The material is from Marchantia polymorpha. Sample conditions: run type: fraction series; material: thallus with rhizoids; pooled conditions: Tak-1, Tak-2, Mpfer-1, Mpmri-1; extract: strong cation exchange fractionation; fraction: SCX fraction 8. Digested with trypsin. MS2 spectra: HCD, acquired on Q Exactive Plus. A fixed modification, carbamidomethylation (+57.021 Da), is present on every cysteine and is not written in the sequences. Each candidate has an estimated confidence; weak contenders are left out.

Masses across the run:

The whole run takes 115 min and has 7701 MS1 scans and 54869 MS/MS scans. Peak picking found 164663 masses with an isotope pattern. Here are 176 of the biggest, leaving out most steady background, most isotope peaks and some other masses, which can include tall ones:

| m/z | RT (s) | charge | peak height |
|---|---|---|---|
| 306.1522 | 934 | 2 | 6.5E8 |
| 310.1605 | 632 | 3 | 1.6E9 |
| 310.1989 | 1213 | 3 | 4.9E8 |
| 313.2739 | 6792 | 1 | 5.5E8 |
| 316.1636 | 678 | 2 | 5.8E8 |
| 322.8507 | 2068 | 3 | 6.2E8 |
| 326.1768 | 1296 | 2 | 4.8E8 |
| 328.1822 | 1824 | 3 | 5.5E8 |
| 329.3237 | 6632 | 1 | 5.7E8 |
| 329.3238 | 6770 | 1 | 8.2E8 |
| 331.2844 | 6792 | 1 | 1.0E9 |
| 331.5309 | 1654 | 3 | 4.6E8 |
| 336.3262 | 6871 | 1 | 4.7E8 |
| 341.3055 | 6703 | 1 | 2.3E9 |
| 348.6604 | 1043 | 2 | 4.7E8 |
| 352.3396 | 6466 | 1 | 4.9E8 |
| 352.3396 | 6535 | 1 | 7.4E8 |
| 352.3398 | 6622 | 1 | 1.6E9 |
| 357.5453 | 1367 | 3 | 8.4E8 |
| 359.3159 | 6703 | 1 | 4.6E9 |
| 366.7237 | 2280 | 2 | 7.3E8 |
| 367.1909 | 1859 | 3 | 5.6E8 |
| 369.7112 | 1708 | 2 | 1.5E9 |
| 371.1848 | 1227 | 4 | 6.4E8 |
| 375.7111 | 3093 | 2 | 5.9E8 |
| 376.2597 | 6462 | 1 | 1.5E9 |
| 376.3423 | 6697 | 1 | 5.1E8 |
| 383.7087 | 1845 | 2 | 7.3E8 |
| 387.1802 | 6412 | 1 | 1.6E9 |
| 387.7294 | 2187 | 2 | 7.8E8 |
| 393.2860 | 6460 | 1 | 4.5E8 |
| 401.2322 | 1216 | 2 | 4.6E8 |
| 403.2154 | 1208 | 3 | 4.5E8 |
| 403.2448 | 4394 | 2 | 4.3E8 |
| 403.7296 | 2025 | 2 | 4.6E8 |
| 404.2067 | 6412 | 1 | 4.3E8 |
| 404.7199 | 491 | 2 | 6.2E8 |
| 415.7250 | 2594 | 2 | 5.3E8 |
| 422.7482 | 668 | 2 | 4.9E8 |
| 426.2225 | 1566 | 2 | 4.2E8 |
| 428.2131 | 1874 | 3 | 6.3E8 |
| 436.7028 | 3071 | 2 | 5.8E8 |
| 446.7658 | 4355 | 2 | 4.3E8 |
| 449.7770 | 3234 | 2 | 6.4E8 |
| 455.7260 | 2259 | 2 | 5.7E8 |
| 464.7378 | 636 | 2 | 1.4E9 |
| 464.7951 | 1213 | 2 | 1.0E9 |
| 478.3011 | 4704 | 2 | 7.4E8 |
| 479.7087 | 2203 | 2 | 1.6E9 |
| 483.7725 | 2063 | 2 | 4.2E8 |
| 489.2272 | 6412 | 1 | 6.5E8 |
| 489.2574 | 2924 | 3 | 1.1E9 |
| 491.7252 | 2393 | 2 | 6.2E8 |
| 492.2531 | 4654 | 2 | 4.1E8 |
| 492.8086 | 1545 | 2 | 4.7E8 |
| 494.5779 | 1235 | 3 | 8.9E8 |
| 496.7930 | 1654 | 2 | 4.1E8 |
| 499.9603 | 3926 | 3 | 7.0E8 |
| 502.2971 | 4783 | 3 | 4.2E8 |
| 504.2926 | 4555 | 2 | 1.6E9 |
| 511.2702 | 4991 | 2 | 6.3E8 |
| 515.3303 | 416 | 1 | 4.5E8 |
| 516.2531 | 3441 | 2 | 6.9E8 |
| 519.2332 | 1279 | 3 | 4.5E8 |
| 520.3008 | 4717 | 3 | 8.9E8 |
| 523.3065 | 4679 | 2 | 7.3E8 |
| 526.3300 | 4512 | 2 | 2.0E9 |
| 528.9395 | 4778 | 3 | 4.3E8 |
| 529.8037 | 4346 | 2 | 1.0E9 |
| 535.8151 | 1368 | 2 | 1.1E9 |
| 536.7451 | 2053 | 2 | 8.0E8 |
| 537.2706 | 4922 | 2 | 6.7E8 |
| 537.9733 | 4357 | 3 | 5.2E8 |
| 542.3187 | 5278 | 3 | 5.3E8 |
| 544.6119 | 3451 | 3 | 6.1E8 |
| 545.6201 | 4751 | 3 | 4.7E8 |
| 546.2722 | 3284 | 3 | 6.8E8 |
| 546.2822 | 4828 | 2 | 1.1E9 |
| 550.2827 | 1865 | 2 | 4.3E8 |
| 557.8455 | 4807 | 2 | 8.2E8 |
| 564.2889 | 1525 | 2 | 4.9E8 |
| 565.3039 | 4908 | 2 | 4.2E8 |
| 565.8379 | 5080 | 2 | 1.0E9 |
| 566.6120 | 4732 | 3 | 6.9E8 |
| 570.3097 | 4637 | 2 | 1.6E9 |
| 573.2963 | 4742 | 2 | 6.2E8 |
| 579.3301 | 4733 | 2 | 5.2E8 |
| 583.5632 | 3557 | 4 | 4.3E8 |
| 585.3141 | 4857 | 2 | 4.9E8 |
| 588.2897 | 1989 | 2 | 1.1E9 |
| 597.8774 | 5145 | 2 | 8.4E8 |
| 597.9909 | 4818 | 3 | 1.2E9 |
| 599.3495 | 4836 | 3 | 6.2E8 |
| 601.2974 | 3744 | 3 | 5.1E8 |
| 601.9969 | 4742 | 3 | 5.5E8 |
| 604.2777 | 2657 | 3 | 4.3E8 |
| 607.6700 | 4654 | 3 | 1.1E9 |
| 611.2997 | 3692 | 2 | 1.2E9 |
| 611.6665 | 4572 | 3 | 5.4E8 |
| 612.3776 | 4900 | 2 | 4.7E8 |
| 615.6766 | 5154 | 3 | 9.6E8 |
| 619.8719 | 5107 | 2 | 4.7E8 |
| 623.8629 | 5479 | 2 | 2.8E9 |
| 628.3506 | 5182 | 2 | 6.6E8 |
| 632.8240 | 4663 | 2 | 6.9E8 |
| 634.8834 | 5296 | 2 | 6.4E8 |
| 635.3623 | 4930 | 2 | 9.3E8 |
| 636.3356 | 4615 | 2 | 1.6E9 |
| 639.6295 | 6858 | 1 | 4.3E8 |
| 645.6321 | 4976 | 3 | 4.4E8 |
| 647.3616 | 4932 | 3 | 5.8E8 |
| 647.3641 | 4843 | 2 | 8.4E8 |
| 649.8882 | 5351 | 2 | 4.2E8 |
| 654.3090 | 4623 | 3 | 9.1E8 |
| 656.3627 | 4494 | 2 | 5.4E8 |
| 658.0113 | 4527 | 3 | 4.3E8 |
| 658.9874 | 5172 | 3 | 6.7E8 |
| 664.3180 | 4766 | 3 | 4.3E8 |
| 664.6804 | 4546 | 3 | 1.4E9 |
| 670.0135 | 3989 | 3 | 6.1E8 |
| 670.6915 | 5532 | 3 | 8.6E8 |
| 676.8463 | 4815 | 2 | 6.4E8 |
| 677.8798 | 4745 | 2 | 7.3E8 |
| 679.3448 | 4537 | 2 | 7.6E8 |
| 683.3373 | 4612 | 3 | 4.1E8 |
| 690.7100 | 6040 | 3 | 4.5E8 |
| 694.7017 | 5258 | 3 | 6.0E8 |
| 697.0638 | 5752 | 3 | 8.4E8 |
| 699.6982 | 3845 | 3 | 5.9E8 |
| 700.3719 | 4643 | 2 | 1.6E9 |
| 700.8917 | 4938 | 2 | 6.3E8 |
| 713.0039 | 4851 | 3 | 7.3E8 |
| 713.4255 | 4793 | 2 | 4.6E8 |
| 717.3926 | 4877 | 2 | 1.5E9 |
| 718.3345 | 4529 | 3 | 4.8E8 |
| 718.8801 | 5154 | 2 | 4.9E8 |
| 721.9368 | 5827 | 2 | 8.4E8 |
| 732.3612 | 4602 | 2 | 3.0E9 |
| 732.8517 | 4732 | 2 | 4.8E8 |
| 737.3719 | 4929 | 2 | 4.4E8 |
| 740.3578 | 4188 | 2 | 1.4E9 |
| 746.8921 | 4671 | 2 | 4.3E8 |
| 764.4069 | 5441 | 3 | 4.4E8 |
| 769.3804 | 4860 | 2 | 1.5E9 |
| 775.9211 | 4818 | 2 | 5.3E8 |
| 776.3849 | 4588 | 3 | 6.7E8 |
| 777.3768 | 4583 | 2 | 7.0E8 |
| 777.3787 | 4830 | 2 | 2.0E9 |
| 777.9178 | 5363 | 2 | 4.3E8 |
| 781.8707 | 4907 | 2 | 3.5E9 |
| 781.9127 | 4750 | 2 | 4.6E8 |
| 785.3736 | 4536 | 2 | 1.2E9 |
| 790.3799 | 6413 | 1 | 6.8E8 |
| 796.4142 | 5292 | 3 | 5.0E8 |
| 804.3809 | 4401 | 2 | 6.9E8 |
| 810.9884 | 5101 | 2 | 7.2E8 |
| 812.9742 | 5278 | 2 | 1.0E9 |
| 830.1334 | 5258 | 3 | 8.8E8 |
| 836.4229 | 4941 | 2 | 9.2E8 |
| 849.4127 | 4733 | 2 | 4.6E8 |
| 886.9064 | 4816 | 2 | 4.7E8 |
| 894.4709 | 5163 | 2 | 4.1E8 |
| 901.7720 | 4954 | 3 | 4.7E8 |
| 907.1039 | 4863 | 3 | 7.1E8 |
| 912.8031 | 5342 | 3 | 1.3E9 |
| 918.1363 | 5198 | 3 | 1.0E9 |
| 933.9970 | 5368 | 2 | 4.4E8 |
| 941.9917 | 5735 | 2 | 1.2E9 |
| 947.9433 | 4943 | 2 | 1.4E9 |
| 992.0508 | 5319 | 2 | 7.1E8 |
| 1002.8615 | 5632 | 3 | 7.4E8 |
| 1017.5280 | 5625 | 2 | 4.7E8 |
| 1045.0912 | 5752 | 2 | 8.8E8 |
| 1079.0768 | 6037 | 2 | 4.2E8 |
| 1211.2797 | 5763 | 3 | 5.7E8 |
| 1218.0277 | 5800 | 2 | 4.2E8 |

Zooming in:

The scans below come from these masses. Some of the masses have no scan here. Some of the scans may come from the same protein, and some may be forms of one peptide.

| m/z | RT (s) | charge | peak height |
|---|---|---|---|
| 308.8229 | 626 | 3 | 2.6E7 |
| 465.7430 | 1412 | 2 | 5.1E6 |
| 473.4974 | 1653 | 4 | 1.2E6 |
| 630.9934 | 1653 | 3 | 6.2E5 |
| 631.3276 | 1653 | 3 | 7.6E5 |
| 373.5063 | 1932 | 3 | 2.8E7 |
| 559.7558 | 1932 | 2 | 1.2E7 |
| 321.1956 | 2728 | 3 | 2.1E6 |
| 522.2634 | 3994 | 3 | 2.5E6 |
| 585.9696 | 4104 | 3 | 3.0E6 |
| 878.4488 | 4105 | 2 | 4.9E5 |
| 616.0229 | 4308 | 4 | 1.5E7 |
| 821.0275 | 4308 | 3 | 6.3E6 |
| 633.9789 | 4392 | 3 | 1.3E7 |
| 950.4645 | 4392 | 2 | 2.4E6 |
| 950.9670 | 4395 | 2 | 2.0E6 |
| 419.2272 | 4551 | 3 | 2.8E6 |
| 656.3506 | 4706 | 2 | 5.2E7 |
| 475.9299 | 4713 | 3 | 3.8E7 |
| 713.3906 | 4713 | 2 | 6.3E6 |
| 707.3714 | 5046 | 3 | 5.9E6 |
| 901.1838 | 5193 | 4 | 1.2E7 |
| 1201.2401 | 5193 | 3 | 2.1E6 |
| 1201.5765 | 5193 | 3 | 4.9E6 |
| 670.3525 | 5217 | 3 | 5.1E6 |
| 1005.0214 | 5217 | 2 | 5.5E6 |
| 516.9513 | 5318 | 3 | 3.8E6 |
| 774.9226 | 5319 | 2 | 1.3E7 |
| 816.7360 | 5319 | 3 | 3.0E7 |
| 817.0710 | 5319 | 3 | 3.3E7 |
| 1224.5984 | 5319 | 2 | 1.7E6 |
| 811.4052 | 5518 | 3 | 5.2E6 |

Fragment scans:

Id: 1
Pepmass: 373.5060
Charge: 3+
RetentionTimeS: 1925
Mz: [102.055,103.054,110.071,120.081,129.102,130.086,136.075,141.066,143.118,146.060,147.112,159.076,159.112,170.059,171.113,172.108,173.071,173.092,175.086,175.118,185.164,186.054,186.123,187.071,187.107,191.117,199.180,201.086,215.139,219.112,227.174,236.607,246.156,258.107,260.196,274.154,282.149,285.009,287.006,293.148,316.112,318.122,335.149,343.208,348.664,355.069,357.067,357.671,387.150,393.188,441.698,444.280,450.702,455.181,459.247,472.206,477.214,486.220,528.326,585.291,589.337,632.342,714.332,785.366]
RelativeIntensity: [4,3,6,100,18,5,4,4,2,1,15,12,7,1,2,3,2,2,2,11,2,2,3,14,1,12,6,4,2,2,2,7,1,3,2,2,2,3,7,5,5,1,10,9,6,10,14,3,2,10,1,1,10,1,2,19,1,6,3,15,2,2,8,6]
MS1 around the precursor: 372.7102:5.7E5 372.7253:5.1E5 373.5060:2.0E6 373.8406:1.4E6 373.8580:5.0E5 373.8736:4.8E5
Peak labels: y1+ +R = 175.118; y2+ +C = 335.149; y3+ +H = 472.206; y3++ = 236.607; y4+ +L = 585.291; y4++ = 293.148; y5+ +E = 714.332; y5++ = 357.671; y6+ +A = 785.366; y6++ = 393.188; y7++ +D = 450.702; y8++ +A = 486.220; b2+ +FA = 219.112; y2-NH3+ = 318.122; y3-NH3+ = 455.181; y5-H2O++ = 348.664; y7-H2O++ = 441.698; y8-H2O++ = 477.214; a2+ = 191.117; internal AD-CO = 159.076; internal AE-CO = 173.092; internal AD = 187.071; internal AE = 201.086; internal ADA = 258.107; internal DAE = 316.112; internal ADAE = 387.150; imm E = 102.055; imm H = 110.071; imm F = 120.081
Proposed peptides:
1. FADAELHCR | 0.99

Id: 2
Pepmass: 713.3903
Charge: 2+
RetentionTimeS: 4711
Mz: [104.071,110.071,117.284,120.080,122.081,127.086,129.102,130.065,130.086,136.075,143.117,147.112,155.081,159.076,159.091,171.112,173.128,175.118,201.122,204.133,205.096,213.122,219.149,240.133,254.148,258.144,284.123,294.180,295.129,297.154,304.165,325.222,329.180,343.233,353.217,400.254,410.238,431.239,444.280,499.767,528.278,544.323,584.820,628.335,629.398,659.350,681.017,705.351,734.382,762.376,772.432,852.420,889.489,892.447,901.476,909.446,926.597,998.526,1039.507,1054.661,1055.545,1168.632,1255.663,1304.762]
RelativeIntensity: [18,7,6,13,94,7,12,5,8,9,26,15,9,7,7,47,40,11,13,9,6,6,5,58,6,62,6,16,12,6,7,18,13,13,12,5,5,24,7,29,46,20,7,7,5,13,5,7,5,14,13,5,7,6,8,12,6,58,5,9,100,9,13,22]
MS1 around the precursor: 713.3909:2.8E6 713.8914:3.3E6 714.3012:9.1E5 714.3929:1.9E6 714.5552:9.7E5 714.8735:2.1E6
Peak labels: y1+ +K = 147.112; y2+ +F = 294.180; y3+ +H = 431.239; y4+ +L = 544.323; y5+ +D = 659.350; y6+ +L = 772.432; y7+ +E = 901.476; y8+ +P = 998.526; y8++ = 499.767; y9+ +G = 1055.545; y9++ = 528.278; y10+ +I = 1168.632; y10++ = 584.820; y11+ +S = 1255.663; y11++ = 628.335; b2+ +VA = 171.112; b3+ +S = 258.144; y1-H2O+ = 129.102; y1-NH3+ = 130.086; b3-H2O+ = 240.133; b4-H2O+ = 353.217; b5-H2O+ = 410.238; a2+ = 143.117; internal GP-CO = 127.086; internal GP = 155.081; internal AS = 159.076; internal SI-CO = 173.128; internal SI = 201.122; internal GPE = 284.123; internal ASIG = 329.180; internal PELDLH = 705.351; imm H = 110.071; imm F = 120.080
Proposed peptides:
1. VASIGPELDLHFK | 0.99

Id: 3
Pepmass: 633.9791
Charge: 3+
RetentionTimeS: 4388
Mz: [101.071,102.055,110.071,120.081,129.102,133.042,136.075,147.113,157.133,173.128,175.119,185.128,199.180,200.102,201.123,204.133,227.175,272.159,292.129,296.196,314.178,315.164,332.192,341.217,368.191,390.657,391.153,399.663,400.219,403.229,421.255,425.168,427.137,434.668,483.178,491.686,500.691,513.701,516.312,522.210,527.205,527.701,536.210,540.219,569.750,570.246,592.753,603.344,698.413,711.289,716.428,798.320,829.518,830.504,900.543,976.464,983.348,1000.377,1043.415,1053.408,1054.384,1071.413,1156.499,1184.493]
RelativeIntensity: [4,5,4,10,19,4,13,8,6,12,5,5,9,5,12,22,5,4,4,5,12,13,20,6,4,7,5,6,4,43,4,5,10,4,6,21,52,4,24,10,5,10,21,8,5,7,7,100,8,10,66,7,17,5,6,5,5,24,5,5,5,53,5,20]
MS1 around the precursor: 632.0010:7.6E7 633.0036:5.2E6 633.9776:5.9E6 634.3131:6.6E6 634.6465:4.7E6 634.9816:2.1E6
Peak labels: y1+ +K = 147.113; y2+ +G = 204.133; y3+ +Q = 332.192; y4+ +A = 403.229; y5+ +I = 516.312; y6+ +S = 603.344; y7+ +L = 716.428; y8+ +L = 829.518; y9+ +A = 900.543; b3+ +CEH = 427.137; b4+ +L = 540.219; b6+ +GN = 711.289; b7+ +S = 798.320; b7++ = 399.663; b9+ +SD = 1000.377; b9++ = 500.691; b10+ +A = 1071.413; b10++ = 536.210; b11+ +L = 1184.493; b11++ = 592.753; y1-H2O+ = 129.102; y3-NH3+ = 315.164; y7-H2O+ = 698.413; b4-H2O+ = 522.210; b7-H2O++ = 390.657; b7-NH3++ = 391.153; b8-NH3++ = 434.668; b9-NH3+ = 983.348; b9-H2O++ = 491.686; b10-H2O+ = 1053.408; b10-NH3+ = 1054.384; b10-H2O++ = 527.205; b10-NH3++ = 527.701; a1+ = 133.042; a10+ = 1043.415; a11+ = 1156.499; internal AL-CO = 157.133; internal LS-CO = 173.128; internal AL = 185.128; internal LL-CO = 199.180; internal AQ = 200.102; internal LS = 201.123; internal LL = 227.175; internal SIA = 272.159; internal SIAQ = 400.219; imm Q = 101.071; imm E = 102.055; imm H = 110.071
Proposed peptides:
1. CEHLGNSSDALLSIAQGK | 0.99

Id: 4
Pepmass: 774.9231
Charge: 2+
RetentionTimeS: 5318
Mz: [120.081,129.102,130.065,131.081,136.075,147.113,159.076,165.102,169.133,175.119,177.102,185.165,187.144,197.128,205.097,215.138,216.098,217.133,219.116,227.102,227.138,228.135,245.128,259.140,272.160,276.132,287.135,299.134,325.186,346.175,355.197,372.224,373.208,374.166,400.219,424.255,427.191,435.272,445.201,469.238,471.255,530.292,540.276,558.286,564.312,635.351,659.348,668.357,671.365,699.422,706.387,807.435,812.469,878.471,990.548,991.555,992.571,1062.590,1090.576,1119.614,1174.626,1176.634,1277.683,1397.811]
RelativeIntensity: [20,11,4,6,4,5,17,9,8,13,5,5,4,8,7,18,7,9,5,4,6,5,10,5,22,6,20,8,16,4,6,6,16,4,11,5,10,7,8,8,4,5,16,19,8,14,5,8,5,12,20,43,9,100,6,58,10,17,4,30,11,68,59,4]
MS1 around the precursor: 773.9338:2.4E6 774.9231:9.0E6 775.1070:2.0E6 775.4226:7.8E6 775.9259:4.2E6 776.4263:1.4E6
Peak labels: y1+ +R = 175.119; y3+ +FL = 435.272; y4+ +E = 564.312; y5+ +A = 635.351; y6+ +A = 706.387; y7+ +T = 807.435; y8+ +A = 878.471; y9+ +I = 991.555; y10+ +A = 1062.590; y11+ +G = 1119.614; y12+ +G = 1176.634; y13+ +T = 1277.683; b2+ +SA = 159.076; b3+ +I = 272.160; b4+ +T = 373.208; b7+ +GGA = 558.286; b8+ +I = 671.365; b4-H2O+ = 355.197; b6-H2O+ = 469.238; b7-H2O+ = 540.276; a2+ = 131.081; a7+ = 530.292; internal IT-CO = 187.144; internal IT-H2O = 197.128; internal IT = 215.138; internal TGG = 216.098; internal TGGA = 287.135; imm F = 120.081
Proposed peptides:
1. SAITGGAIATAAEFLR | 0.99

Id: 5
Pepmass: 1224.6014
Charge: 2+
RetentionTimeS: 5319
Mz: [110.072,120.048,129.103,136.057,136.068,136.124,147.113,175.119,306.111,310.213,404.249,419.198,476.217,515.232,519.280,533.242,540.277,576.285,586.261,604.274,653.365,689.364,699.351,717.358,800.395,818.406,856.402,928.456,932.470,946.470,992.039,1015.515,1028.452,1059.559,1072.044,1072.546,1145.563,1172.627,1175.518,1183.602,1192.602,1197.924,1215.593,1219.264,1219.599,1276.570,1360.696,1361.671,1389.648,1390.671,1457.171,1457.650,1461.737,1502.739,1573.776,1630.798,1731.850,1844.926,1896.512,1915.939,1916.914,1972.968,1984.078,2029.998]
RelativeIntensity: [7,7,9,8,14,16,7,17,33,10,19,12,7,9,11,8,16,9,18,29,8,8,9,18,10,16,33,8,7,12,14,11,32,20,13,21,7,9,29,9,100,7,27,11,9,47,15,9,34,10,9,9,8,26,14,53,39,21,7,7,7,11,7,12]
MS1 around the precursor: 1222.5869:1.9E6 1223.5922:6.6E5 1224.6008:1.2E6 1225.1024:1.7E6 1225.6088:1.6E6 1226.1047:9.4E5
Peak labels: y1+ +K = 147.113; y3+ +KE = 404.249; y4+ +D = 519.280; y7+ +SSY = 856.402; y9+ +GD = 1028.452; y10+ +F = 1175.518; y11+ +T = 1276.570; y12+ +L = 1389.648; y13+ +L = 1502.739; y14+ +A = 1573.776; y15+ +G = 1630.798; y16+ +T = 1731.850; y17+ +L = 1844.926; y18+ +A = 1915.939; y19+ +G = 1972.968; y20+ +G = 2029.998; y20++ = 1015.515; y21++ +L = 1072.044; y22++ +M[Oxidation] = 1145.563; b3+ +SAM[Oxidation] = 306.111; b4+ +L = 419.198; b5+ +G = 476.217; b6+ +G = 533.242; b7+ +A = 604.274; b8+ +L = 717.358; b9+ +T = 818.406; b11+ +GA = 946.470; b12+ +L = 1059.559; b13+ +L = 1172.627; y1-H2O+ = 129.103; b6-H2O+ = 515.232; b7-CH4SO+ = 540.277; b7-H2O+ = 586.261; b8-CH4SO+ = 653.365; b8-H2O+ = 699.351; b9-H2O+ = 800.395; b11-H2O+ = 928.456; a8+ = 689.364; prec-CH4SO++ = 1192.602; prec-H2O++ = 1215.593; y21++ isotope = 1072.546
Proposed peptides:
1. SAM[Oxidation]LGGALTGALLTFGDSSYDKEK | 0.99

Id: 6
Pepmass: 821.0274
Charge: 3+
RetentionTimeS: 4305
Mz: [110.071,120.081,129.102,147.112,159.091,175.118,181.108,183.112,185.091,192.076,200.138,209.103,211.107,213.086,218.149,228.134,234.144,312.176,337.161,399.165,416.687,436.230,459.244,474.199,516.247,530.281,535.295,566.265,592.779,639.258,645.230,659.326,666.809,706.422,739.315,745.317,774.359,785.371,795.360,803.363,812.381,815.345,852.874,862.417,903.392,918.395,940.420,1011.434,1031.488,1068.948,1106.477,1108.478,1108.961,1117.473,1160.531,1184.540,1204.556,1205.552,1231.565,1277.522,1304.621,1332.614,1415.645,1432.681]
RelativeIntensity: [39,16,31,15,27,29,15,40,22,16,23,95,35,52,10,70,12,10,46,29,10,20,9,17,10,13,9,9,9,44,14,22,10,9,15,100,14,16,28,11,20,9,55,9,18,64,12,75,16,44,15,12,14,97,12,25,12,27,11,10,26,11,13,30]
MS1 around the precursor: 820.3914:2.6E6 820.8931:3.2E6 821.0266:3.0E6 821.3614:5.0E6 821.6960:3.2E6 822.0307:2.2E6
Peak labels: y1+ +K = 147.112; y2+ +S = 234.144; y8+ = 940.420; y10+ +PF = 1184.540; y10++ = 592.779; y14++ = 815.345; b6+ = 566.265; b8++ +HE = 416.687; b9++ +D = 474.199; b12++ +SQD = 639.258; y1-H2O+ = 129.102; y4-NH3+ = 459.244; imm H = 110.071; imm F = 120.081
Proposed peptides:
1. HGGNSLHEDSQDPFSFDDIESK | 0.90

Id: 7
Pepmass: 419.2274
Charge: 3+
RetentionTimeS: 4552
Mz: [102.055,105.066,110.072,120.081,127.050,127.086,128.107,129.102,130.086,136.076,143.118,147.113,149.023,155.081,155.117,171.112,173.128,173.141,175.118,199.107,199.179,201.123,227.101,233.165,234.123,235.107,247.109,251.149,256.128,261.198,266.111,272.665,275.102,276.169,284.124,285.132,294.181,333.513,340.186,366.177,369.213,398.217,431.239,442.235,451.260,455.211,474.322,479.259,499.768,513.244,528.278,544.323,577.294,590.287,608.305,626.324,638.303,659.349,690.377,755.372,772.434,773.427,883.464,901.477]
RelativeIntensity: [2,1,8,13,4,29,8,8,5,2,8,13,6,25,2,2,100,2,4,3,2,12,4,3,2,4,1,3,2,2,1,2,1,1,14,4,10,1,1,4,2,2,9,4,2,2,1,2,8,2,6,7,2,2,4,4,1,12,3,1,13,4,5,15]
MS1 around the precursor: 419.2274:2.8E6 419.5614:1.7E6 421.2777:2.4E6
Relative to scan 2, this peptide measures about 170.11 Da lighter. Recurring here: that scan's y2+, y3+, y4+, y5+, y6+, y7+, y8++ and y9++.
Peak labels: y1+ +K = 147.113; y2+ +F = 294.181; y3+ +H = 431.239; y4+ +L = 544.323; y4++ = 272.665; y5+ +D = 659.349; y6+ +L = 772.434; y7+ +E = 901.477; y8++ +P = 499.768; y8+++ = 333.513; y9++ +G = 528.278; b2+ +SI = 201.123; y1-H2O+ = 129.102; y1-NH3+ = 130.086; y2-H2O+ = 276.169; y7-H2O+ = 883.464; y7-H2O++ = 442.235; a2+ = 173.128; internal GP-CO = 127.086; internal IG-CO = 143.118; internal GP = 155.081; internal IG = 171.112; internal PE-CO = 199.107; internal PE = 227.101; internal LH = 251.149; internal GPE-H2O = 266.111; internal GPE = 284.124; internal HF = 285.132; internal PEL = 340.186; internal DLH = 366.177; internal LHF = 398.217; internal PELD = 455.211; internal LDLH = 479.259; internal DLHF = 513.244; imm E = 102.055; imm H = 110.072; imm F = 120.081
Proposed peptides:
1. SIGPELDLHFK | 0.99

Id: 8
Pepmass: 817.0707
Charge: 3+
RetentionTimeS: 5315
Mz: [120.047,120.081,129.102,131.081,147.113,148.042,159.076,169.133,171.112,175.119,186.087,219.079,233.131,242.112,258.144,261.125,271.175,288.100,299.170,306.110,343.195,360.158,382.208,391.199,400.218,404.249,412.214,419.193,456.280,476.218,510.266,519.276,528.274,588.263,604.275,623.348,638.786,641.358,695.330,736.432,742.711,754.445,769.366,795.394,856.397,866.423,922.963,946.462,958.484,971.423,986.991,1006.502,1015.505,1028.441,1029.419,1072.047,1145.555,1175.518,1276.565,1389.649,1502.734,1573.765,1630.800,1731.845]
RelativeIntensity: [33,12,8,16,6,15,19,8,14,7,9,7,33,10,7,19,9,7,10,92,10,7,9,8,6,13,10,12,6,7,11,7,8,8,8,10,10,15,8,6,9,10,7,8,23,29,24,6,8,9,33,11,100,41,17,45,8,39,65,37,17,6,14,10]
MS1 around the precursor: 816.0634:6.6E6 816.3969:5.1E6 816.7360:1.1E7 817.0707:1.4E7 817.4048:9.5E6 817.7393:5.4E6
Peak labels: y1+ +K = 147.113; y3+ +KE = 404.249; y4+ +D = 519.276; y6+ +SY = 769.366; y7+ +S = 856.397; y8+ +D = 971.423; y9+ +G = 1028.441; y10+ +F = 1175.518; y10++ = 588.263; y11+ +T = 1276.565; y11++ = 638.786; y12+ +L = 1389.649; y12++ = 695.330; y13+ +L = 1502.734; y14+ +A = 1573.765; y15+ +G = 1630.800; y16+ +T = 1731.845; y16++ = 866.423; y17++ +L = 922.963; y18++ +A = 958.484; y19++ +G = 986.991; y20++ +G = 1015.505; y21++ +L = 1072.047; y22++ +M[Oxidation] = 1145.555; b2+ +SA = 159.076; b3+ +M[Oxidation] = 306.110; b4+ +L = 419.193; b5+ +G = 476.218; b7+ +GA = 604.275; b11+ = 946.462; y1-H2O+ = 129.102; y2-H2O+ = 258.144; y20-H2O++ = 1006.502; b3-CH4SO+ = 242.112; b3-H2O+ = 288.100; b5-CH4SO+ = 412.214; a2+ = 131.081; a4+ = 391.199; internal LG = 171.112; internal GGA = 186.087; internal AM[Oxidation] = 219.079; internal M[Oxidation]L-CO = 233.131; internal M[Oxidation]L = 261.125; internal LGGA = 299.170; internal GALT = 343.195; imm F = 120.081
Proposed peptides:
1. SAM[Oxidation]LGGALTGALLTFGDSSYDKEK as its M+1 isotope | 0.99

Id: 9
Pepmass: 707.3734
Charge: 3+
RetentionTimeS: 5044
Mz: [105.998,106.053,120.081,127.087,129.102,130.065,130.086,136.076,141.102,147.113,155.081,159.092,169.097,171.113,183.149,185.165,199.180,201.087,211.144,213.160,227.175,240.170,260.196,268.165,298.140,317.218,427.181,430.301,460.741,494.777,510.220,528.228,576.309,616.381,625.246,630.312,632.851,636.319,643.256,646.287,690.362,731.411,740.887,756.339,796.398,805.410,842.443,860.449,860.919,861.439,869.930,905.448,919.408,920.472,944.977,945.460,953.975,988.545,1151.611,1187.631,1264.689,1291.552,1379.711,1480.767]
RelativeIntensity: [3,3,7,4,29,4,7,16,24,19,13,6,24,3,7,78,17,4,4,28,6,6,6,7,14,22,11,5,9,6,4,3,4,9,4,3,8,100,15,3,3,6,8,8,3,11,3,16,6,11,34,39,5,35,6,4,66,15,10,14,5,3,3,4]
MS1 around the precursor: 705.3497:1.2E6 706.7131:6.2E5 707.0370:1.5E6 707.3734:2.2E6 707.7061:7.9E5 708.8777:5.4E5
Peak labels: -
Proposed peptides: unassigned

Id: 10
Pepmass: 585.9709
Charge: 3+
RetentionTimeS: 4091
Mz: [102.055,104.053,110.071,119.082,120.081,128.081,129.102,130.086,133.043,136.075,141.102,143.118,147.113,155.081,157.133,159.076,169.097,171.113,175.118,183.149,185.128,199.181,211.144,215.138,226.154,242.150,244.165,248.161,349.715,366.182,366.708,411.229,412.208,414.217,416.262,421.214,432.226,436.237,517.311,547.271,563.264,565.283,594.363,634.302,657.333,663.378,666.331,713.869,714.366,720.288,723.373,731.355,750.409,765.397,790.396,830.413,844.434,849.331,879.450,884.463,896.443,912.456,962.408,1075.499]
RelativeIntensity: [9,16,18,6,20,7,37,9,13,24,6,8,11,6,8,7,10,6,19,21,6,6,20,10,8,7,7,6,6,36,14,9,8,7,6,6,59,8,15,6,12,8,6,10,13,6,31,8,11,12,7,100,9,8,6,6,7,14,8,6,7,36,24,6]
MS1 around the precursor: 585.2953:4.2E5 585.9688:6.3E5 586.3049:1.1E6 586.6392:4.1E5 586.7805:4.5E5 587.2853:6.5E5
Peak labels: y1+ +K = 147.113; y4+ +PGM = 432.226; y5+ +M = 563.264; y6+ +A = 634.302; y7+ +P = 731.355; y7++ = 366.182; y8+ +L = 844.434; y10+ +CA = 1075.499; b6+ = 594.363; b8++ +SC = 421.214; b9+ +A = 912.456; y1-H2O+ = 129.102; y1-NH3+ = 130.086; y4-H2O+ = 414.217; b7-H2O+ = 663.378; b8-H2O++ = 412.208; a2+ = 171.113; a9+ = 884.463; imm M = 104.053; imm C(cam) = 133.043
Proposed peptides:
1. TPKPVASCALPAMPGMK | 0.99

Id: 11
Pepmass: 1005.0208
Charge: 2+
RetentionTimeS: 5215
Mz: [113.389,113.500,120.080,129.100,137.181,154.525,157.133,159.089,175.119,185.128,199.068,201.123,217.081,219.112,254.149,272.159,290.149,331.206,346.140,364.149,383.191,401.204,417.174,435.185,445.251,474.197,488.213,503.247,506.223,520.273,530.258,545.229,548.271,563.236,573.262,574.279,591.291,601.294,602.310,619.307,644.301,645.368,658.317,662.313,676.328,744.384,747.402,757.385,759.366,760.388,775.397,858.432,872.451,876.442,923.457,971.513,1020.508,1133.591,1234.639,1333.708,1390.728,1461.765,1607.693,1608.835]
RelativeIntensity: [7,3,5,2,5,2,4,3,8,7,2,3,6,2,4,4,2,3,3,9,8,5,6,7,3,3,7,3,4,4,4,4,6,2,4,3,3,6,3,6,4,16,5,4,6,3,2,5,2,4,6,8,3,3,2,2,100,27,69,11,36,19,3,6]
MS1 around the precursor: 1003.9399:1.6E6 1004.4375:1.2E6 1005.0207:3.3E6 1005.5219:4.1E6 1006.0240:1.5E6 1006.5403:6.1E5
Peak labels: y1+ +R = 175.119; y3+ +GV = 331.206; y4+ +N = 445.251; y6+ +TV = 645.368; y7+ +D = 760.388; y8+ +Y = 923.457; y9+ +P = 1020.508; y10+ +L = 1133.591; y11+ +T = 1234.639; y12+ +V = 1333.708; y13+ +G = 1390.728; y14+ +A = 1461.765; y15+ +F = 1608.835; b2+ +AL = 185.128; b3+ +S = 272.159; b4+ +E = 401.204; b5+ +F = 548.271; b6+ +A = 619.307; b7+ +G = 676.328; b8+ +V = 775.397; b9+ +T = 876.442; b3-H2O+ = 254.149; b4-H2O+ = 383.191; b5-H2O+ = 530.258; b6-H2O+ = 601.294; b7-H2O+ = 658.317; b8-H2O+ = 757.385; b9-H2O+ = 858.432; b10-H2O+ = 971.513; a2+ = 157.133; a5+ = 520.273; a8+ = 747.402; internal LS = 201.123; internal SE = 217.081; internal FA = 219.112; internal SEF-H2O = 346.140; internal SEF = 364.149; internal SEFA = 435.185; imm F = 120.080
Proposed peptides:
1. ALSEFAGVTLPYDTVNGVR | 0.99

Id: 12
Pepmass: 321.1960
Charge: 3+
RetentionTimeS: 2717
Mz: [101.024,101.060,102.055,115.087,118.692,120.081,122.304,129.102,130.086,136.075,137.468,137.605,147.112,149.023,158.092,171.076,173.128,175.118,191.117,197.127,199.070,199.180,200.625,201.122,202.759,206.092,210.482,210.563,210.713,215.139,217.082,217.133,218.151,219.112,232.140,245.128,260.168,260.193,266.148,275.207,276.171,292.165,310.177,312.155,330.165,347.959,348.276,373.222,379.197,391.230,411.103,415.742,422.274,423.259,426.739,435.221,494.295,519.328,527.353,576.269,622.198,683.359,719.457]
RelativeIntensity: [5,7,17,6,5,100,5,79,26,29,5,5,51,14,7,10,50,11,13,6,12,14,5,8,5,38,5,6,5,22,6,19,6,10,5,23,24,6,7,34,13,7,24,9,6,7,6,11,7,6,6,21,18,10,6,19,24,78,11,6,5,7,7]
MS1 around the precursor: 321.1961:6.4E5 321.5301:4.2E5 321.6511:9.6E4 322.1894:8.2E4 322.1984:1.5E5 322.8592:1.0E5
Peak labels: y1+ +K = 147.112; y2+ +K = 275.207; y3+ +F = 422.274; y4+ +P = 519.328; y4++ = 260.168; b3+ +LES = 330.165; y1-H2O+ = 129.102; y1-NH3+ = 130.086; y7-H2O++ = 415.742; b3-H2O+ = 312.155; a2+ = 215.139; internal PFK = 373.222; imm E = 102.055; imm F = 120.081
Proposed peptides:
1. LESLPFKK | 0.95

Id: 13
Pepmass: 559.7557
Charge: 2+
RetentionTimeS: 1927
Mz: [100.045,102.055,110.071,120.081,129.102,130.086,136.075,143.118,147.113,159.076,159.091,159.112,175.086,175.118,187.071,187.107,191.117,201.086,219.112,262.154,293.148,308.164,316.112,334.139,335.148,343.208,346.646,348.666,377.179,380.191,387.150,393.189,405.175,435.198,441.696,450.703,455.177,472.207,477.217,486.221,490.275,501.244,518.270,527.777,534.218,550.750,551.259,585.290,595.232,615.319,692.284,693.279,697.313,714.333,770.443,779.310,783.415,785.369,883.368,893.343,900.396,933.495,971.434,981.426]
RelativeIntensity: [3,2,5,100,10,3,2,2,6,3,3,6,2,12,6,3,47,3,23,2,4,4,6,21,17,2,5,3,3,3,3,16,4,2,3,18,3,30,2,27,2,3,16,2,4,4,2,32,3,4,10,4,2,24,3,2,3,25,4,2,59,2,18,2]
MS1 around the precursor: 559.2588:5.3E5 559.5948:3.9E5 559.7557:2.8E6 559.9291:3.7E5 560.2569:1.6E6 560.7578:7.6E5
Same neutral mass as scan 1, at another charge and at about the same time. Shared peaks include scan 1's y3+, y4+, y4++, y5+, y6+, y6++, y7++ and y8++.
Peak labels: y1+ +R = 175.118; y2+ +C = 335.148; y3+ +H = 472.207; y4+ +L = 585.290; y4++ = 293.148; y5+ +E = 714.333; y6+ +A = 785.369; y6++ = 393.189; y7+ +D = 900.396; y7++ = 450.703; y8+ +A = 971.434; y8++ = 486.221; b2+ +FA = 219.112; b3+ +D = 334.139; b4+ +A = 405.175; b5+ +E = 534.218; y3-NH3+ = 455.177; y5-NH3+ = 697.313; y5-H2O++ = 348.666; y7-NH3+ = 883.368; y7-H2O++ = 441.696; y8-H2O++ = 477.217; a2+ = 191.117; a4+ = 377.179; prec-H2O++ = 550.750; internal AD-CO = 159.076; internal AD = 187.071; internal AE = 201.086; internal DAE = 316.112; internal ELH = 380.191; internal ADAE = 387.150; imm E = 102.055; imm H = 110.071; imm F = 120.081
Proposed peptides:
1. FADAELHCR | 0.99
Another precursor seems to contribute: KGNAFPPANSPCCQK, 3+, precursor 559.26. Ions: y1+ = 147.113; y3+ = 435.198; b5+ = 518.270; y4+ = 595.232; b6+ = 615.319; y5+ = 692.284; y6+ = 779.310; b8+ = 783.415

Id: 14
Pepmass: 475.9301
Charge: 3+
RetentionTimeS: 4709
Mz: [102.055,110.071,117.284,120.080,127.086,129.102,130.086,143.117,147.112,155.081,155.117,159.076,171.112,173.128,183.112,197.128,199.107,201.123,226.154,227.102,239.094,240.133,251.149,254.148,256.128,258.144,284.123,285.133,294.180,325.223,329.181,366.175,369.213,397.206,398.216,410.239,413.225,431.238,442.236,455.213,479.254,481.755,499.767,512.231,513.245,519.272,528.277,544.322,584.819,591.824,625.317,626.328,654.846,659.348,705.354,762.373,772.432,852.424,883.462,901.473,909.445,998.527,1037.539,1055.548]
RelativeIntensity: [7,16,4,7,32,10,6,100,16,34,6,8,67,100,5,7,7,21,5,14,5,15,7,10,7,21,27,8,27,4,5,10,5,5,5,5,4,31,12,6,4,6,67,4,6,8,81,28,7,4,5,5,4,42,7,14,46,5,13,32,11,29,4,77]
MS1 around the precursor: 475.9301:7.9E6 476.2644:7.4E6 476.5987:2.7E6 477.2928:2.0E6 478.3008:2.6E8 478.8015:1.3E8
The same neutral mass as scan 2, in a different charge state and at about the same time. The peaks in common include scan 2's y5+, y6+, y7+, y8+, y8++, y9+, y9++ and y10++.
Peak labels: y1+ +K = 147.112; y2+ +F = 294.180; y3+ +H = 431.238; y4+ +L = 544.322; y5+ +D = 659.348; y6+ +L = 772.432; y7+ +E = 901.473; y8+ +P = 998.527; y8++ = 499.767; y9+ +G = 1055.548; y9++ = 528.277; y10++ +I = 584.819; b2+ +VA = 171.112; b3+ +S = 258.144; y1-H2O+ = 129.102; y1-NH3+ = 130.086; y3-H2O+ = 413.225; y7-H2O+ = 883.462; y7-H2O++ = 442.236; y9-H2O+ = 1037.539; y9-H2O++ = 519.272; y12-H2O++ = 654.846; b3-H2O+ = 240.133; b5-H2O+ = 410.239; a2+ = 143.117; internal GP-CO = 127.086; internal GP = 155.081; internal AS = 159.076; internal SI-CO = 173.128; internal SI-H2O = 183.112; internal PE-CO = 199.107; internal SI = 201.123; internal PE = 227.102; internal LH = 251.149; internal GPE = 284.123; internal HF = 285.133; internal ASIG = 329.181; internal DLH = 366.175; internal IGPE = 397.206; internal LHF = 398.216; internal PELD = 455.213; internal DLHF = 513.245; internal PELDLH = 705.354; imm E = 102.055; imm H = 110.071; imm F = 120.080
Proposed peptides:
1. VASIGPELDLHFK | 0.99

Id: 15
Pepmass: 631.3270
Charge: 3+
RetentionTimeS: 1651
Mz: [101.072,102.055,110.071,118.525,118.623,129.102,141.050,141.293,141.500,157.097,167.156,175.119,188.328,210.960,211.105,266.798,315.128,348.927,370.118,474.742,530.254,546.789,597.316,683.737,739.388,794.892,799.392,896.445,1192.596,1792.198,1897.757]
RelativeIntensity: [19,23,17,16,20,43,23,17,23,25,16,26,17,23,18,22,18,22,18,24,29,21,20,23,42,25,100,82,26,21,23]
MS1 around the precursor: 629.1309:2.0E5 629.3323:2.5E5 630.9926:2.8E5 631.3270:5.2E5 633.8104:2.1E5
Peak labels: y1+ +R = 175.119; y4+ +PEE = 530.254; y7+ +PAT = 799.392; y10+ +HKQ = 1192.596; y13++ +SVV = 739.388; y16++ +GEQ = 896.445; b2+ +VG = 157.097; b10++ = 546.789; y14-NH3++ = 794.892; a2+ = 129.102; internal GEQ = 315.128; imm Q = 101.072; imm E = 102.055; imm H = 110.071
Proposed peptides:
1. VGEQSVVHKQPATPEER as its M+1 isotope | 0.90

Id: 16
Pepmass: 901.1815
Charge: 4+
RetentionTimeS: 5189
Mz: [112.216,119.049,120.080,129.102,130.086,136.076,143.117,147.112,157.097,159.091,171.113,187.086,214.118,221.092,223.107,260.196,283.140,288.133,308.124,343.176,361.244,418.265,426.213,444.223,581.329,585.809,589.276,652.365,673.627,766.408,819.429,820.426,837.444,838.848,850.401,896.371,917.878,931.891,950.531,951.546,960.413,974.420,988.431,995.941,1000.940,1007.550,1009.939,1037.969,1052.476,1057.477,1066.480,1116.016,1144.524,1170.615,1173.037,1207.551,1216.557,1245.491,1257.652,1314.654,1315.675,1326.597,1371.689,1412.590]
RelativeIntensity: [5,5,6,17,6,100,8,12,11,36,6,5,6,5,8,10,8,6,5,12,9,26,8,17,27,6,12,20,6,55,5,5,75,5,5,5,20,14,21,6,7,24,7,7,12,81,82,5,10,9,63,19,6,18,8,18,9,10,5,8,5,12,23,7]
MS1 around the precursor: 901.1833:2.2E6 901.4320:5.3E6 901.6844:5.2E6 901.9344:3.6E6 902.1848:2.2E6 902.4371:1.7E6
Peak labels: y1+ +K = 147.112; y2+ +L = 260.196; y3+ +T = 361.244; y4+ +G = 418.265; y5+ +Y = 581.329; y6+ +A = 652.365; y7+ +N = 766.408; y8+ +A = 837.444; y9+ +L = 950.531; y10+ +G = 1007.550; y11+ +Y = 1170.615; y11++ = 585.809; y12+ +S = 1257.652; y14+ +GG = 1371.689; b2+ +GV = 157.097; b3+ +W = 343.176; b4+ +T = 444.223; b16++ = 917.878; b17++ +L = 974.420; b18++ +A = 1009.939; b18+++ = 673.627; b19++ +I = 1066.480; b20++ +V = 1116.016; b21++ +G = 1144.524; b22++ +G = 1173.037; b23++ +S = 1216.557; b25++ +YG = 1326.597; y1-NH3+ = 130.086; y8-H2O+ = 819.429; y8-NH3+ = 820.426; b4-H2O+ = 426.213; b5-H2O+ = 589.276; b18-H2O++ = 1000.940; b19-H2O++ = 1057.477; b23-H2O++ = 1207.551; a2+ = 129.102; internal GL-CO = 143.117; internal GL = 171.113; internal VGG = 214.118; internal YG = 221.092; internal WT = 288.133; internal GSY = 308.124; imm Y = 136.076; imm W = 159.091
Proposed peptides:
1. GVWTYSDDGKDHSEQELAIVGGSYGLANAYGTLK | 0.99

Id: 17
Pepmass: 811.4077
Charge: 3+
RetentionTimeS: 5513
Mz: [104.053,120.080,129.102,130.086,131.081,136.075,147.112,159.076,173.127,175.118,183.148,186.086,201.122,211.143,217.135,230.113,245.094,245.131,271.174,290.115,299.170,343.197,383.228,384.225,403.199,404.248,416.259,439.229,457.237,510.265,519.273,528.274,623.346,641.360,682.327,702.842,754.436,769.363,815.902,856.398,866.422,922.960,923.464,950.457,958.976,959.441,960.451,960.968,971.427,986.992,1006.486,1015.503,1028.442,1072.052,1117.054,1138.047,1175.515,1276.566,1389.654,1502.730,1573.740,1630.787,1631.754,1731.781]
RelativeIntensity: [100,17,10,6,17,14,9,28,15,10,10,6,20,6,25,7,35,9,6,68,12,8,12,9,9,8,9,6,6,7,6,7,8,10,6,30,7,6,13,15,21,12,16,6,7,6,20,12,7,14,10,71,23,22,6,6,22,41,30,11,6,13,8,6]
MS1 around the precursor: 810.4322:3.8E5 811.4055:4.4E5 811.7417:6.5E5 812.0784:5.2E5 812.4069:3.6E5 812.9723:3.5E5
Compared with scan 5, the neutral mass is about 15.99 Da lighter. The peaks in common include scan 5's y9+, y10+, y11+, y12+, y13+, y15+, y20++ and y21++.
Peak labels: y1+ +K = 147.112; y3+ +KE = 404.248; y4+ +D = 519.273; y6+ +SY = 769.363; y7+ +S = 856.398; y8+ +D = 971.427; y9+ +G = 1028.442; y10+ +F = 1175.515; y11+ +T = 1276.566; y12+ +L = 1389.654; y13+ +L = 1502.730; y15+ +GA = 1630.787; y15++ = 815.902; y16++ +T = 866.422; y17++ +L = 922.960; y19++ +GA = 986.992; y20++ +G = 1015.503; y21++ +L = 1072.052; b2+ +SA = 159.076; b3+ +M = 290.115; b4+ +L = 403.199; y1-H2O+ = 129.102; y1-NH3+ = 130.086; y20-H2O++ = 1006.486; a2+ = 131.081; internal GGA = 186.086; internal ML-CO = 217.135; internal TGA = 230.113; internal ML = 245.131; internal LGGA = 299.170; internal GALT = 343.197; imm M = 104.053; imm F = 120.080; imm Y = 136.075; y17++ isotope = 923.464
Proposed peptides:
1. SAMLGGALTGALLTFGDSSYDKEK | 0.99

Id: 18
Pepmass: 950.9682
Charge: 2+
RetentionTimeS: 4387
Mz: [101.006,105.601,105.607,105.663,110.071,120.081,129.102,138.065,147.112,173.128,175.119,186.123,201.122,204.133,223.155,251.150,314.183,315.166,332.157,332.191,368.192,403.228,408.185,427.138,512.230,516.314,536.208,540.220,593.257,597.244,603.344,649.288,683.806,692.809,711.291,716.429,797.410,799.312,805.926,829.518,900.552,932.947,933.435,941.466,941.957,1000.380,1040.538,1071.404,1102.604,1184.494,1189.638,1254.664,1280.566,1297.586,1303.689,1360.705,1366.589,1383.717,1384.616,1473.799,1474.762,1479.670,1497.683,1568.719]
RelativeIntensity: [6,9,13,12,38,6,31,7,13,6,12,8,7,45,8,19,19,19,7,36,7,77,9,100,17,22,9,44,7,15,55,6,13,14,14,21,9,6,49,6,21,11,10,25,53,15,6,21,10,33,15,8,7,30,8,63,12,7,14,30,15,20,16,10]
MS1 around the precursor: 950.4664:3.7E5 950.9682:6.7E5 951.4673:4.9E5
Peak labels: y1+ +K = 147.112; y2+ +G = 204.133; y3+ +Q = 332.191; y4+ +A = 403.228; y5+ +I = 516.314; y6+ +S = 603.344; y7+ +L = 716.429; y8+ +L = 829.518; y9+ +A = 900.552; y11+ +SD = 1102.604; y12+ +S = 1189.638; y13+ +N = 1303.689; y14+ +G = 1360.705; y15+ +L = 1473.799; y16++ +H = 805.926; b3+ +CEH = 427.138; b4+ +L = 540.220; b5+ +G = 597.244; b6+ +N = 711.291; b9+ +SSD = 1000.380; b10+ +A = 1071.404; b10++ = 536.208; b11+ +L = 1184.494; b12+ +L = 1297.586; b12++ = 649.288; b13+ +S = 1384.616; b13++ = 692.809; b14+ +I = 1497.683; b15+ +A = 1568.719; y1-H2O+ = 129.102; y2-H2O+ = 186.123; y3-H2O+ = 314.183; y3-NH3+ = 315.166; y16-NH3++ = 797.410; b12-NH3+ = 1280.566; b13-H2O+ = 1366.589; b13-H2O++ = 683.806; b14-H2O+ = 1479.670; a4+ = 512.230; prec-H2O++ = 941.466; prec-NH3++ = 941.957; internal LS-CO = 173.128; internal LS = 201.122; internal HL-CO = 223.155; internal HL = 251.150; imm H = 110.071
Proposed peptides:
1. CEHLGNSSDALLSIAQGK as its M+1 isotope | 0.99

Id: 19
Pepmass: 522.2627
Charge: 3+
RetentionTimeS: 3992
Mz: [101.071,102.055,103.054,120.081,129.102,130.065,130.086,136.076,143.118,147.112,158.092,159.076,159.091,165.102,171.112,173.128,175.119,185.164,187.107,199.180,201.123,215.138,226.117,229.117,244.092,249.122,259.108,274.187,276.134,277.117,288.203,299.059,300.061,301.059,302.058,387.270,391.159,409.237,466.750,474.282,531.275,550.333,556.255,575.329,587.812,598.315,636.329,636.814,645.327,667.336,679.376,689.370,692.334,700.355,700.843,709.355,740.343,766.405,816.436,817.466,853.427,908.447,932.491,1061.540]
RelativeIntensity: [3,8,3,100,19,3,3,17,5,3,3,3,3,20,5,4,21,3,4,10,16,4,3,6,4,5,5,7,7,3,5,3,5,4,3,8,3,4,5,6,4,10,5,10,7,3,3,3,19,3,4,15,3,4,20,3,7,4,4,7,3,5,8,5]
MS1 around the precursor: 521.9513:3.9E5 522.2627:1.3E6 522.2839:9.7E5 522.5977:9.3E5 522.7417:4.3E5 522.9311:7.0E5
Peak labels: y1+ +R = 175.119; y2+ +I = 288.203; y3+ +W = 474.282; y4+ +T = 575.329; y5+ +N = 689.370; y6+ +K = 817.466; y6++ = 409.237; y7+ +D = 932.491; y7++ = 466.750; y8+ +E = 1061.540; y8++ = 531.275; y9++ +L = 587.812; y10++ +D = 645.327; y11++ +Q = 709.355; b2+ +FQ = 276.134; b3+ +D = 391.159; y1-NH3+ = 158.092; y10-NH3++ = 636.814; y11-H2O++ = 700.355; y11-NH3++ = 700.843; b2-NH3+ = 259.108; internal DL-CO = 201.123; internal DL = 229.117; internal QD = 244.092; imm Q = 101.071; imm E = 102.055; imm F = 120.081; imm W = 159.091
Proposed peptides:
1. FQDLEDKNTWIR | 0.99
Another precursor seems to contribute: EKITLAGGDEYIVR, 3+, precursor 521.95. Ions: y2+ = 274.187; y3+ = 387.270; y4+ = 550.333; y5+ = 679.376; y8+ = 908.447

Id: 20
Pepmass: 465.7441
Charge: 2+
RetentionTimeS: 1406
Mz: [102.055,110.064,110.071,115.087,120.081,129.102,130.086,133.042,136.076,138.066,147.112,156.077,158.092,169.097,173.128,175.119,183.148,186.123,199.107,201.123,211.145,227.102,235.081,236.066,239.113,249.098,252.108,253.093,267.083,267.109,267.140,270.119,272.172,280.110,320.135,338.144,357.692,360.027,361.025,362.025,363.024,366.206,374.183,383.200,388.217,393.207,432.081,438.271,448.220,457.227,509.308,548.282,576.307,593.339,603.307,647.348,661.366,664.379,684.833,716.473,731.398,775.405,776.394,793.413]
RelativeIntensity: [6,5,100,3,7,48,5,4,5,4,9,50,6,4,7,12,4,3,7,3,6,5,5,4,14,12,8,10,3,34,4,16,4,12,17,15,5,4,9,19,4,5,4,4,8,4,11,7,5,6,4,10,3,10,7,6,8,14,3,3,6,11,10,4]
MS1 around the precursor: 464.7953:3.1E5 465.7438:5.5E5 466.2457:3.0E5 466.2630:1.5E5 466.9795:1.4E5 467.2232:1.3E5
Peak labels: y1+ +H = 156.077; y2+ +N = 270.119; y3+ +L = 383.200; y5+ +PL = 593.339; y6+ +A = 664.379; y7+ +E = 793.413; b2+ +HE = 267.109; b3+ +A = 338.144; b5+ +PL = 548.282; b6+ +L = 661.366; b7+ +N = 775.405; y1-H2O+ = 138.066; y2-H2O+ = 252.108; y2-NH3+ = 253.093; y5-NH3+ = 576.307; y6-NH3+ = 647.348; y7-NH3+ = 776.394; b2-H2O+ = 249.098; b3-H2O+ = 320.135; a2+ = 239.113; prec-NH3++ = 457.227; internal AP = 169.097; internal PL-CO = 183.148; internal PL = 211.145; internal PLLN = 438.271; imm E = 102.055; imm H = 110.071
Proposed peptides:
1. HEAPLLNH | 0.99

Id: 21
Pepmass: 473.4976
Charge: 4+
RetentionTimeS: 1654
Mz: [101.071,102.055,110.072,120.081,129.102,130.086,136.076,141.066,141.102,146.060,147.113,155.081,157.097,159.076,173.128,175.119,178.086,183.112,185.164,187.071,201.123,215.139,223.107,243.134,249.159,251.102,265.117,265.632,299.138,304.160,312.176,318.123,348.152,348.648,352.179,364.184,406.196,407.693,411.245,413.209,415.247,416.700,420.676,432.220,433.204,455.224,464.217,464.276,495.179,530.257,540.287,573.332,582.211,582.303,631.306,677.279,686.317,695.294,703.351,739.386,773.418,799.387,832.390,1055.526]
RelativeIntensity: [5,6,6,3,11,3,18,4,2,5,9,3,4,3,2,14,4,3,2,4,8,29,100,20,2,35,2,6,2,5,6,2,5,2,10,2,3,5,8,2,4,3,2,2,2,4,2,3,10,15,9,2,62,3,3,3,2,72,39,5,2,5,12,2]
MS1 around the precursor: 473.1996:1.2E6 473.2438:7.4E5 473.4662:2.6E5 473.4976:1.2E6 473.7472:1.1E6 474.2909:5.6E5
Peak labels: y1+ +R = 175.119; y2+ +E = 304.160; y3+ +E = 433.204; y4+ +P = 530.257; y4++ = 265.632; y5+ +T = 631.306; y7+ +PA = 799.387; y13++ = 739.386; b2+ +VG = 157.097; y8-H2O++ = 455.224; a2+ = 129.102; imm Q = 101.071; imm E = 102.055; imm H = 110.072
Proposed peptides:
1. VGEQSVVHKQPATPEER | 0.90

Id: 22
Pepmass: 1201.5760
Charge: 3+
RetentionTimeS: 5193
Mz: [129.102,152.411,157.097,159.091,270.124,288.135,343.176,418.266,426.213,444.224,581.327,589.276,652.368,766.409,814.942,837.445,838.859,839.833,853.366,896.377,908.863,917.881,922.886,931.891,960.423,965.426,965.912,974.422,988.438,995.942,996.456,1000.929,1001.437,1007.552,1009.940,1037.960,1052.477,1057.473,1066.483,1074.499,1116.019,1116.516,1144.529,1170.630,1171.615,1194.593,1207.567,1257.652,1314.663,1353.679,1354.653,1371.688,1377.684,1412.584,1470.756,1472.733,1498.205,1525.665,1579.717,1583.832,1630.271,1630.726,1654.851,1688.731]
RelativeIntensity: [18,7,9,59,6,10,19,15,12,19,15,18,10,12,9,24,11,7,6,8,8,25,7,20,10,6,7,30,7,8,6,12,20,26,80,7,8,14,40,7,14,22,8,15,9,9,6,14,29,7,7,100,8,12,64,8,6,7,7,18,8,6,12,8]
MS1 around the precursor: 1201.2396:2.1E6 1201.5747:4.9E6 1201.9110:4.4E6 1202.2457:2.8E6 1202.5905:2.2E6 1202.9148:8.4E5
Peak labels: y4+ = 418.266; y5+ +Y = 581.327; y6+ +A = 652.368; y7+ +N = 766.409; y8+ +A = 837.445; y10+ +GL = 1007.552; y12+ +SY = 1257.652; y13+ +G = 1314.663; y14+ +G = 1371.688; y15+ +V = 1470.756; y16+ +I = 1583.832; y29++ = 1498.205; y31++ +TY = 1630.271; b2+ +GV = 157.097; b3+ +W = 343.176; b4+ +T = 444.224; b15++ = 853.366; b16++ +E = 917.881; b17++ +L = 974.422; b18++ +A = 1009.940; b19++ +I = 1066.483; b20++ +V = 1116.019; b21++ +G = 1144.529; y14-H2O+ = 1353.679; y14-NH3+ = 1354.653; b4-H2O+ = 426.213; b5-H2O+ = 589.276; b16-H2O++ = 908.863; b17-H2O++ = 965.426; b17-NH3++ = 965.912; b18-H2O++ = 1000.929; b18-NH3++ = 1001.437; b19-H2O++ = 1057.473; a2+ = 129.102; internal WT-H2O = 270.124; internal WT = 288.135; imm W = 159.091; b20++ isotope = 1116.516
Proposed peptides:
1. GVWTYSDDGKDHSEQELAIVGGSYGLANAYGTLK as its M+1 isotope | 0.99

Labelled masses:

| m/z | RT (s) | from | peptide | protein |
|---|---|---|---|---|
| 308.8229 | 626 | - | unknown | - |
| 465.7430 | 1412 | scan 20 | HEAPLLNH | NADH dehydrogenase [ubiquinone] iron-sulfur protein 1, mitochondrial (A0A176VNQ2) |
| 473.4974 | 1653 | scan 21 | VGEQSVVHKQPATPEER | Metallo-beta-lactamase domain-containing protein (A0A176VCS2) |
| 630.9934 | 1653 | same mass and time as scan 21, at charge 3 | VGEQSVVHKQPATPEER | Metallo-beta-lactamase domain-containing protein (A0A176VCS2) |
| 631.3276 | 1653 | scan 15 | VGEQSVVHKQPATPEER as its M+1 isotope | Metallo-beta-lactamase domain-containing protein (A0A176VCS2) |
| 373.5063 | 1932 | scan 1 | FADAELHCR | Dirigent protein (A0A176WAM8) |
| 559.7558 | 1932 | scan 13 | FADAELHCR | Dirigent protein (A0A176WAM8) |
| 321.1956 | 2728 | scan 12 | LESLPFKK | NADH dehydrogenase [ubiquinone] iron-sulfur protein 1, mitochondrial (A0A176VNQ2) |
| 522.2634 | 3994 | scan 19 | FQDLEDKNTWIR | Metallo-beta-lactamase domain-containing protein (A0A176VCS2) |
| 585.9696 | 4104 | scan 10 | TPKPVASCALPAMPGMK | NADH dehydrogenase [ubiquinone] iron-sulfur protein 1, mitochondrial (A0A176VNQ2) |
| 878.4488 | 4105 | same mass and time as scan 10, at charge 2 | TPKPVASCALPAMPGMK | NADH dehydrogenase [ubiquinone] iron-sulfur protein 1, mitochondrial (A0A176VNQ2) |
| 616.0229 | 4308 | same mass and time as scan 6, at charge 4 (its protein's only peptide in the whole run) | HGGNSLHEDSQDPFSFDDIESK | Wings apart-like protein C-terminal domain-containing protein (A0A176VDF1) (rests on one peptide) |
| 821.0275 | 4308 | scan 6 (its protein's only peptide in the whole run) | HGGNSLHEDSQDPFSFDDIESK | Wings apart-like protein C-terminal domain-containing protein (A0A176VDF1) (rests on one peptide) |
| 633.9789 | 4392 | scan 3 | CEHLGNSSDALLSIAQGK | NADH dehydrogenase [ubiquinone] iron-sulfur protein 1, mitochondrial (A0A176VNQ2) |
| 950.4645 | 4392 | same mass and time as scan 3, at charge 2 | CEHLGNSSDALLSIAQGK | NADH dehydrogenase [ubiquinone] iron-sulfur protein 1, mitochondrial (A0A176VNQ2) |
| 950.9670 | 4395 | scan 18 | CEHLGNSSDALLSIAQGK as its M+1 isotope | NADH dehydrogenase [ubiquinone] iron-sulfur protein 1, mitochondrial (A0A176VNQ2) |
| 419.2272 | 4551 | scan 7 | SIGPELDLHFK | NADH dehydrogenase [ubiquinone] iron-sulfur protein 1, mitochondrial (A0A176VNQ2) |
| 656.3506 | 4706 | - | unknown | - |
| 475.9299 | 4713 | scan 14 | VASIGPELDLHFK | NADH dehydrogenase [ubiquinone] iron-sulfur protein 1, mitochondrial (A0A176VNQ2) |
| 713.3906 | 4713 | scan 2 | VASIGPELDLHFK | NADH dehydrogenase [ubiquinone] iron-sulfur protein 1, mitochondrial (A0A176VNQ2) |
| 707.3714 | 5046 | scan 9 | unknown | - |
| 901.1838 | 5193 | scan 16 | GVWTYSDDGKDHSEQELAIVGGSYGLANAYGTLK | Dirigent protein (A0A176WAM8) |
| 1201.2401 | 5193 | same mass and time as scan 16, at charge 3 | GVWTYSDDGKDHSEQELAIVGGSYGLANAYGTLK | Dirigent protein (A0A176WAM8) |
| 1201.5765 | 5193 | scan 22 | GVWTYSDDGKDHSEQELAIVGGSYGLANAYGTLK as its M+1 isotope | Dirigent protein (A0A176WAM8) |
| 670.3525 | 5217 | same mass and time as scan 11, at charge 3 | ALSEFAGVTLPYDTVNGVR | NADH dehydrogenase [ubiquinone] iron-sulfur protein 1, mitochondrial (A0A176VNQ2) |
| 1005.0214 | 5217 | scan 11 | ALSEFAGVTLPYDTVNGVR | NADH dehydrogenase [ubiquinone] iron-sulfur protein 1, mitochondrial (A0A176VNQ2) |
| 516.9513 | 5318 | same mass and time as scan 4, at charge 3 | SAITGGAIATAAEFLR | Uncharacterized protein (A0A176WQ93) |
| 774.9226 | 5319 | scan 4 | SAITGGAIATAAEFLR | Uncharacterized protein (A0A176WQ93) |
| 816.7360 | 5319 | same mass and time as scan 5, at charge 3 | SAM[Oxidation]LGGALTGALLTFGDSSYDKEK | Uncharacterized protein (A0A176WQ93) |
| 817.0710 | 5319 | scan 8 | SAM[Oxidation]LGGALTGALLTFGDSSYDKEK as its M+1 isotope | Uncharacterized protein (A0A176WQ93) |
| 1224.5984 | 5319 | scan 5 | SAM[Oxidation]LGGALTGALLTFGDSSYDKEK | Uncharacterized protein (A0A176WQ93) |
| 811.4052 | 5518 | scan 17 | SAMLGGALTGALLTFGDSSYDKEK | Uncharacterized protein (A0A176WQ93) |

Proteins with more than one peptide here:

- Scans 1, 13, 16 and 22: 2 peptides of Dirigent protein (AXG93_4831s1470, A0A176WAM8). These scans cover residues 124-166 of its 190 residues.
- Scans 2, 3, 7, 10, 11, 12, 14, 18 and 20: 7 peptides of NADH dehydrogenase [ubiquinone] iron-sulfur protein 1, mitochondrial (AXG93_2423s1290, A0A176VNQ2). These scans cover residues 171-187, 493-500, 513-543, 706-724 and 758-765 of its 793 residues.
- Scans 4, 5, 8 and 17: 2 peptides of Uncharacterized protein (AXG93_392s1390, A0A176WQ93). These scans cover residues 102-125 and 129-144 of its 147 residues.
- Scans 15, 19 and 21: 2 peptides of Metallo-beta-lactamase domain-containing protein (AXG93_3810s1350, A0A176VCS2). These scans cover residues 88-104 and 323-334 of its 350 residues.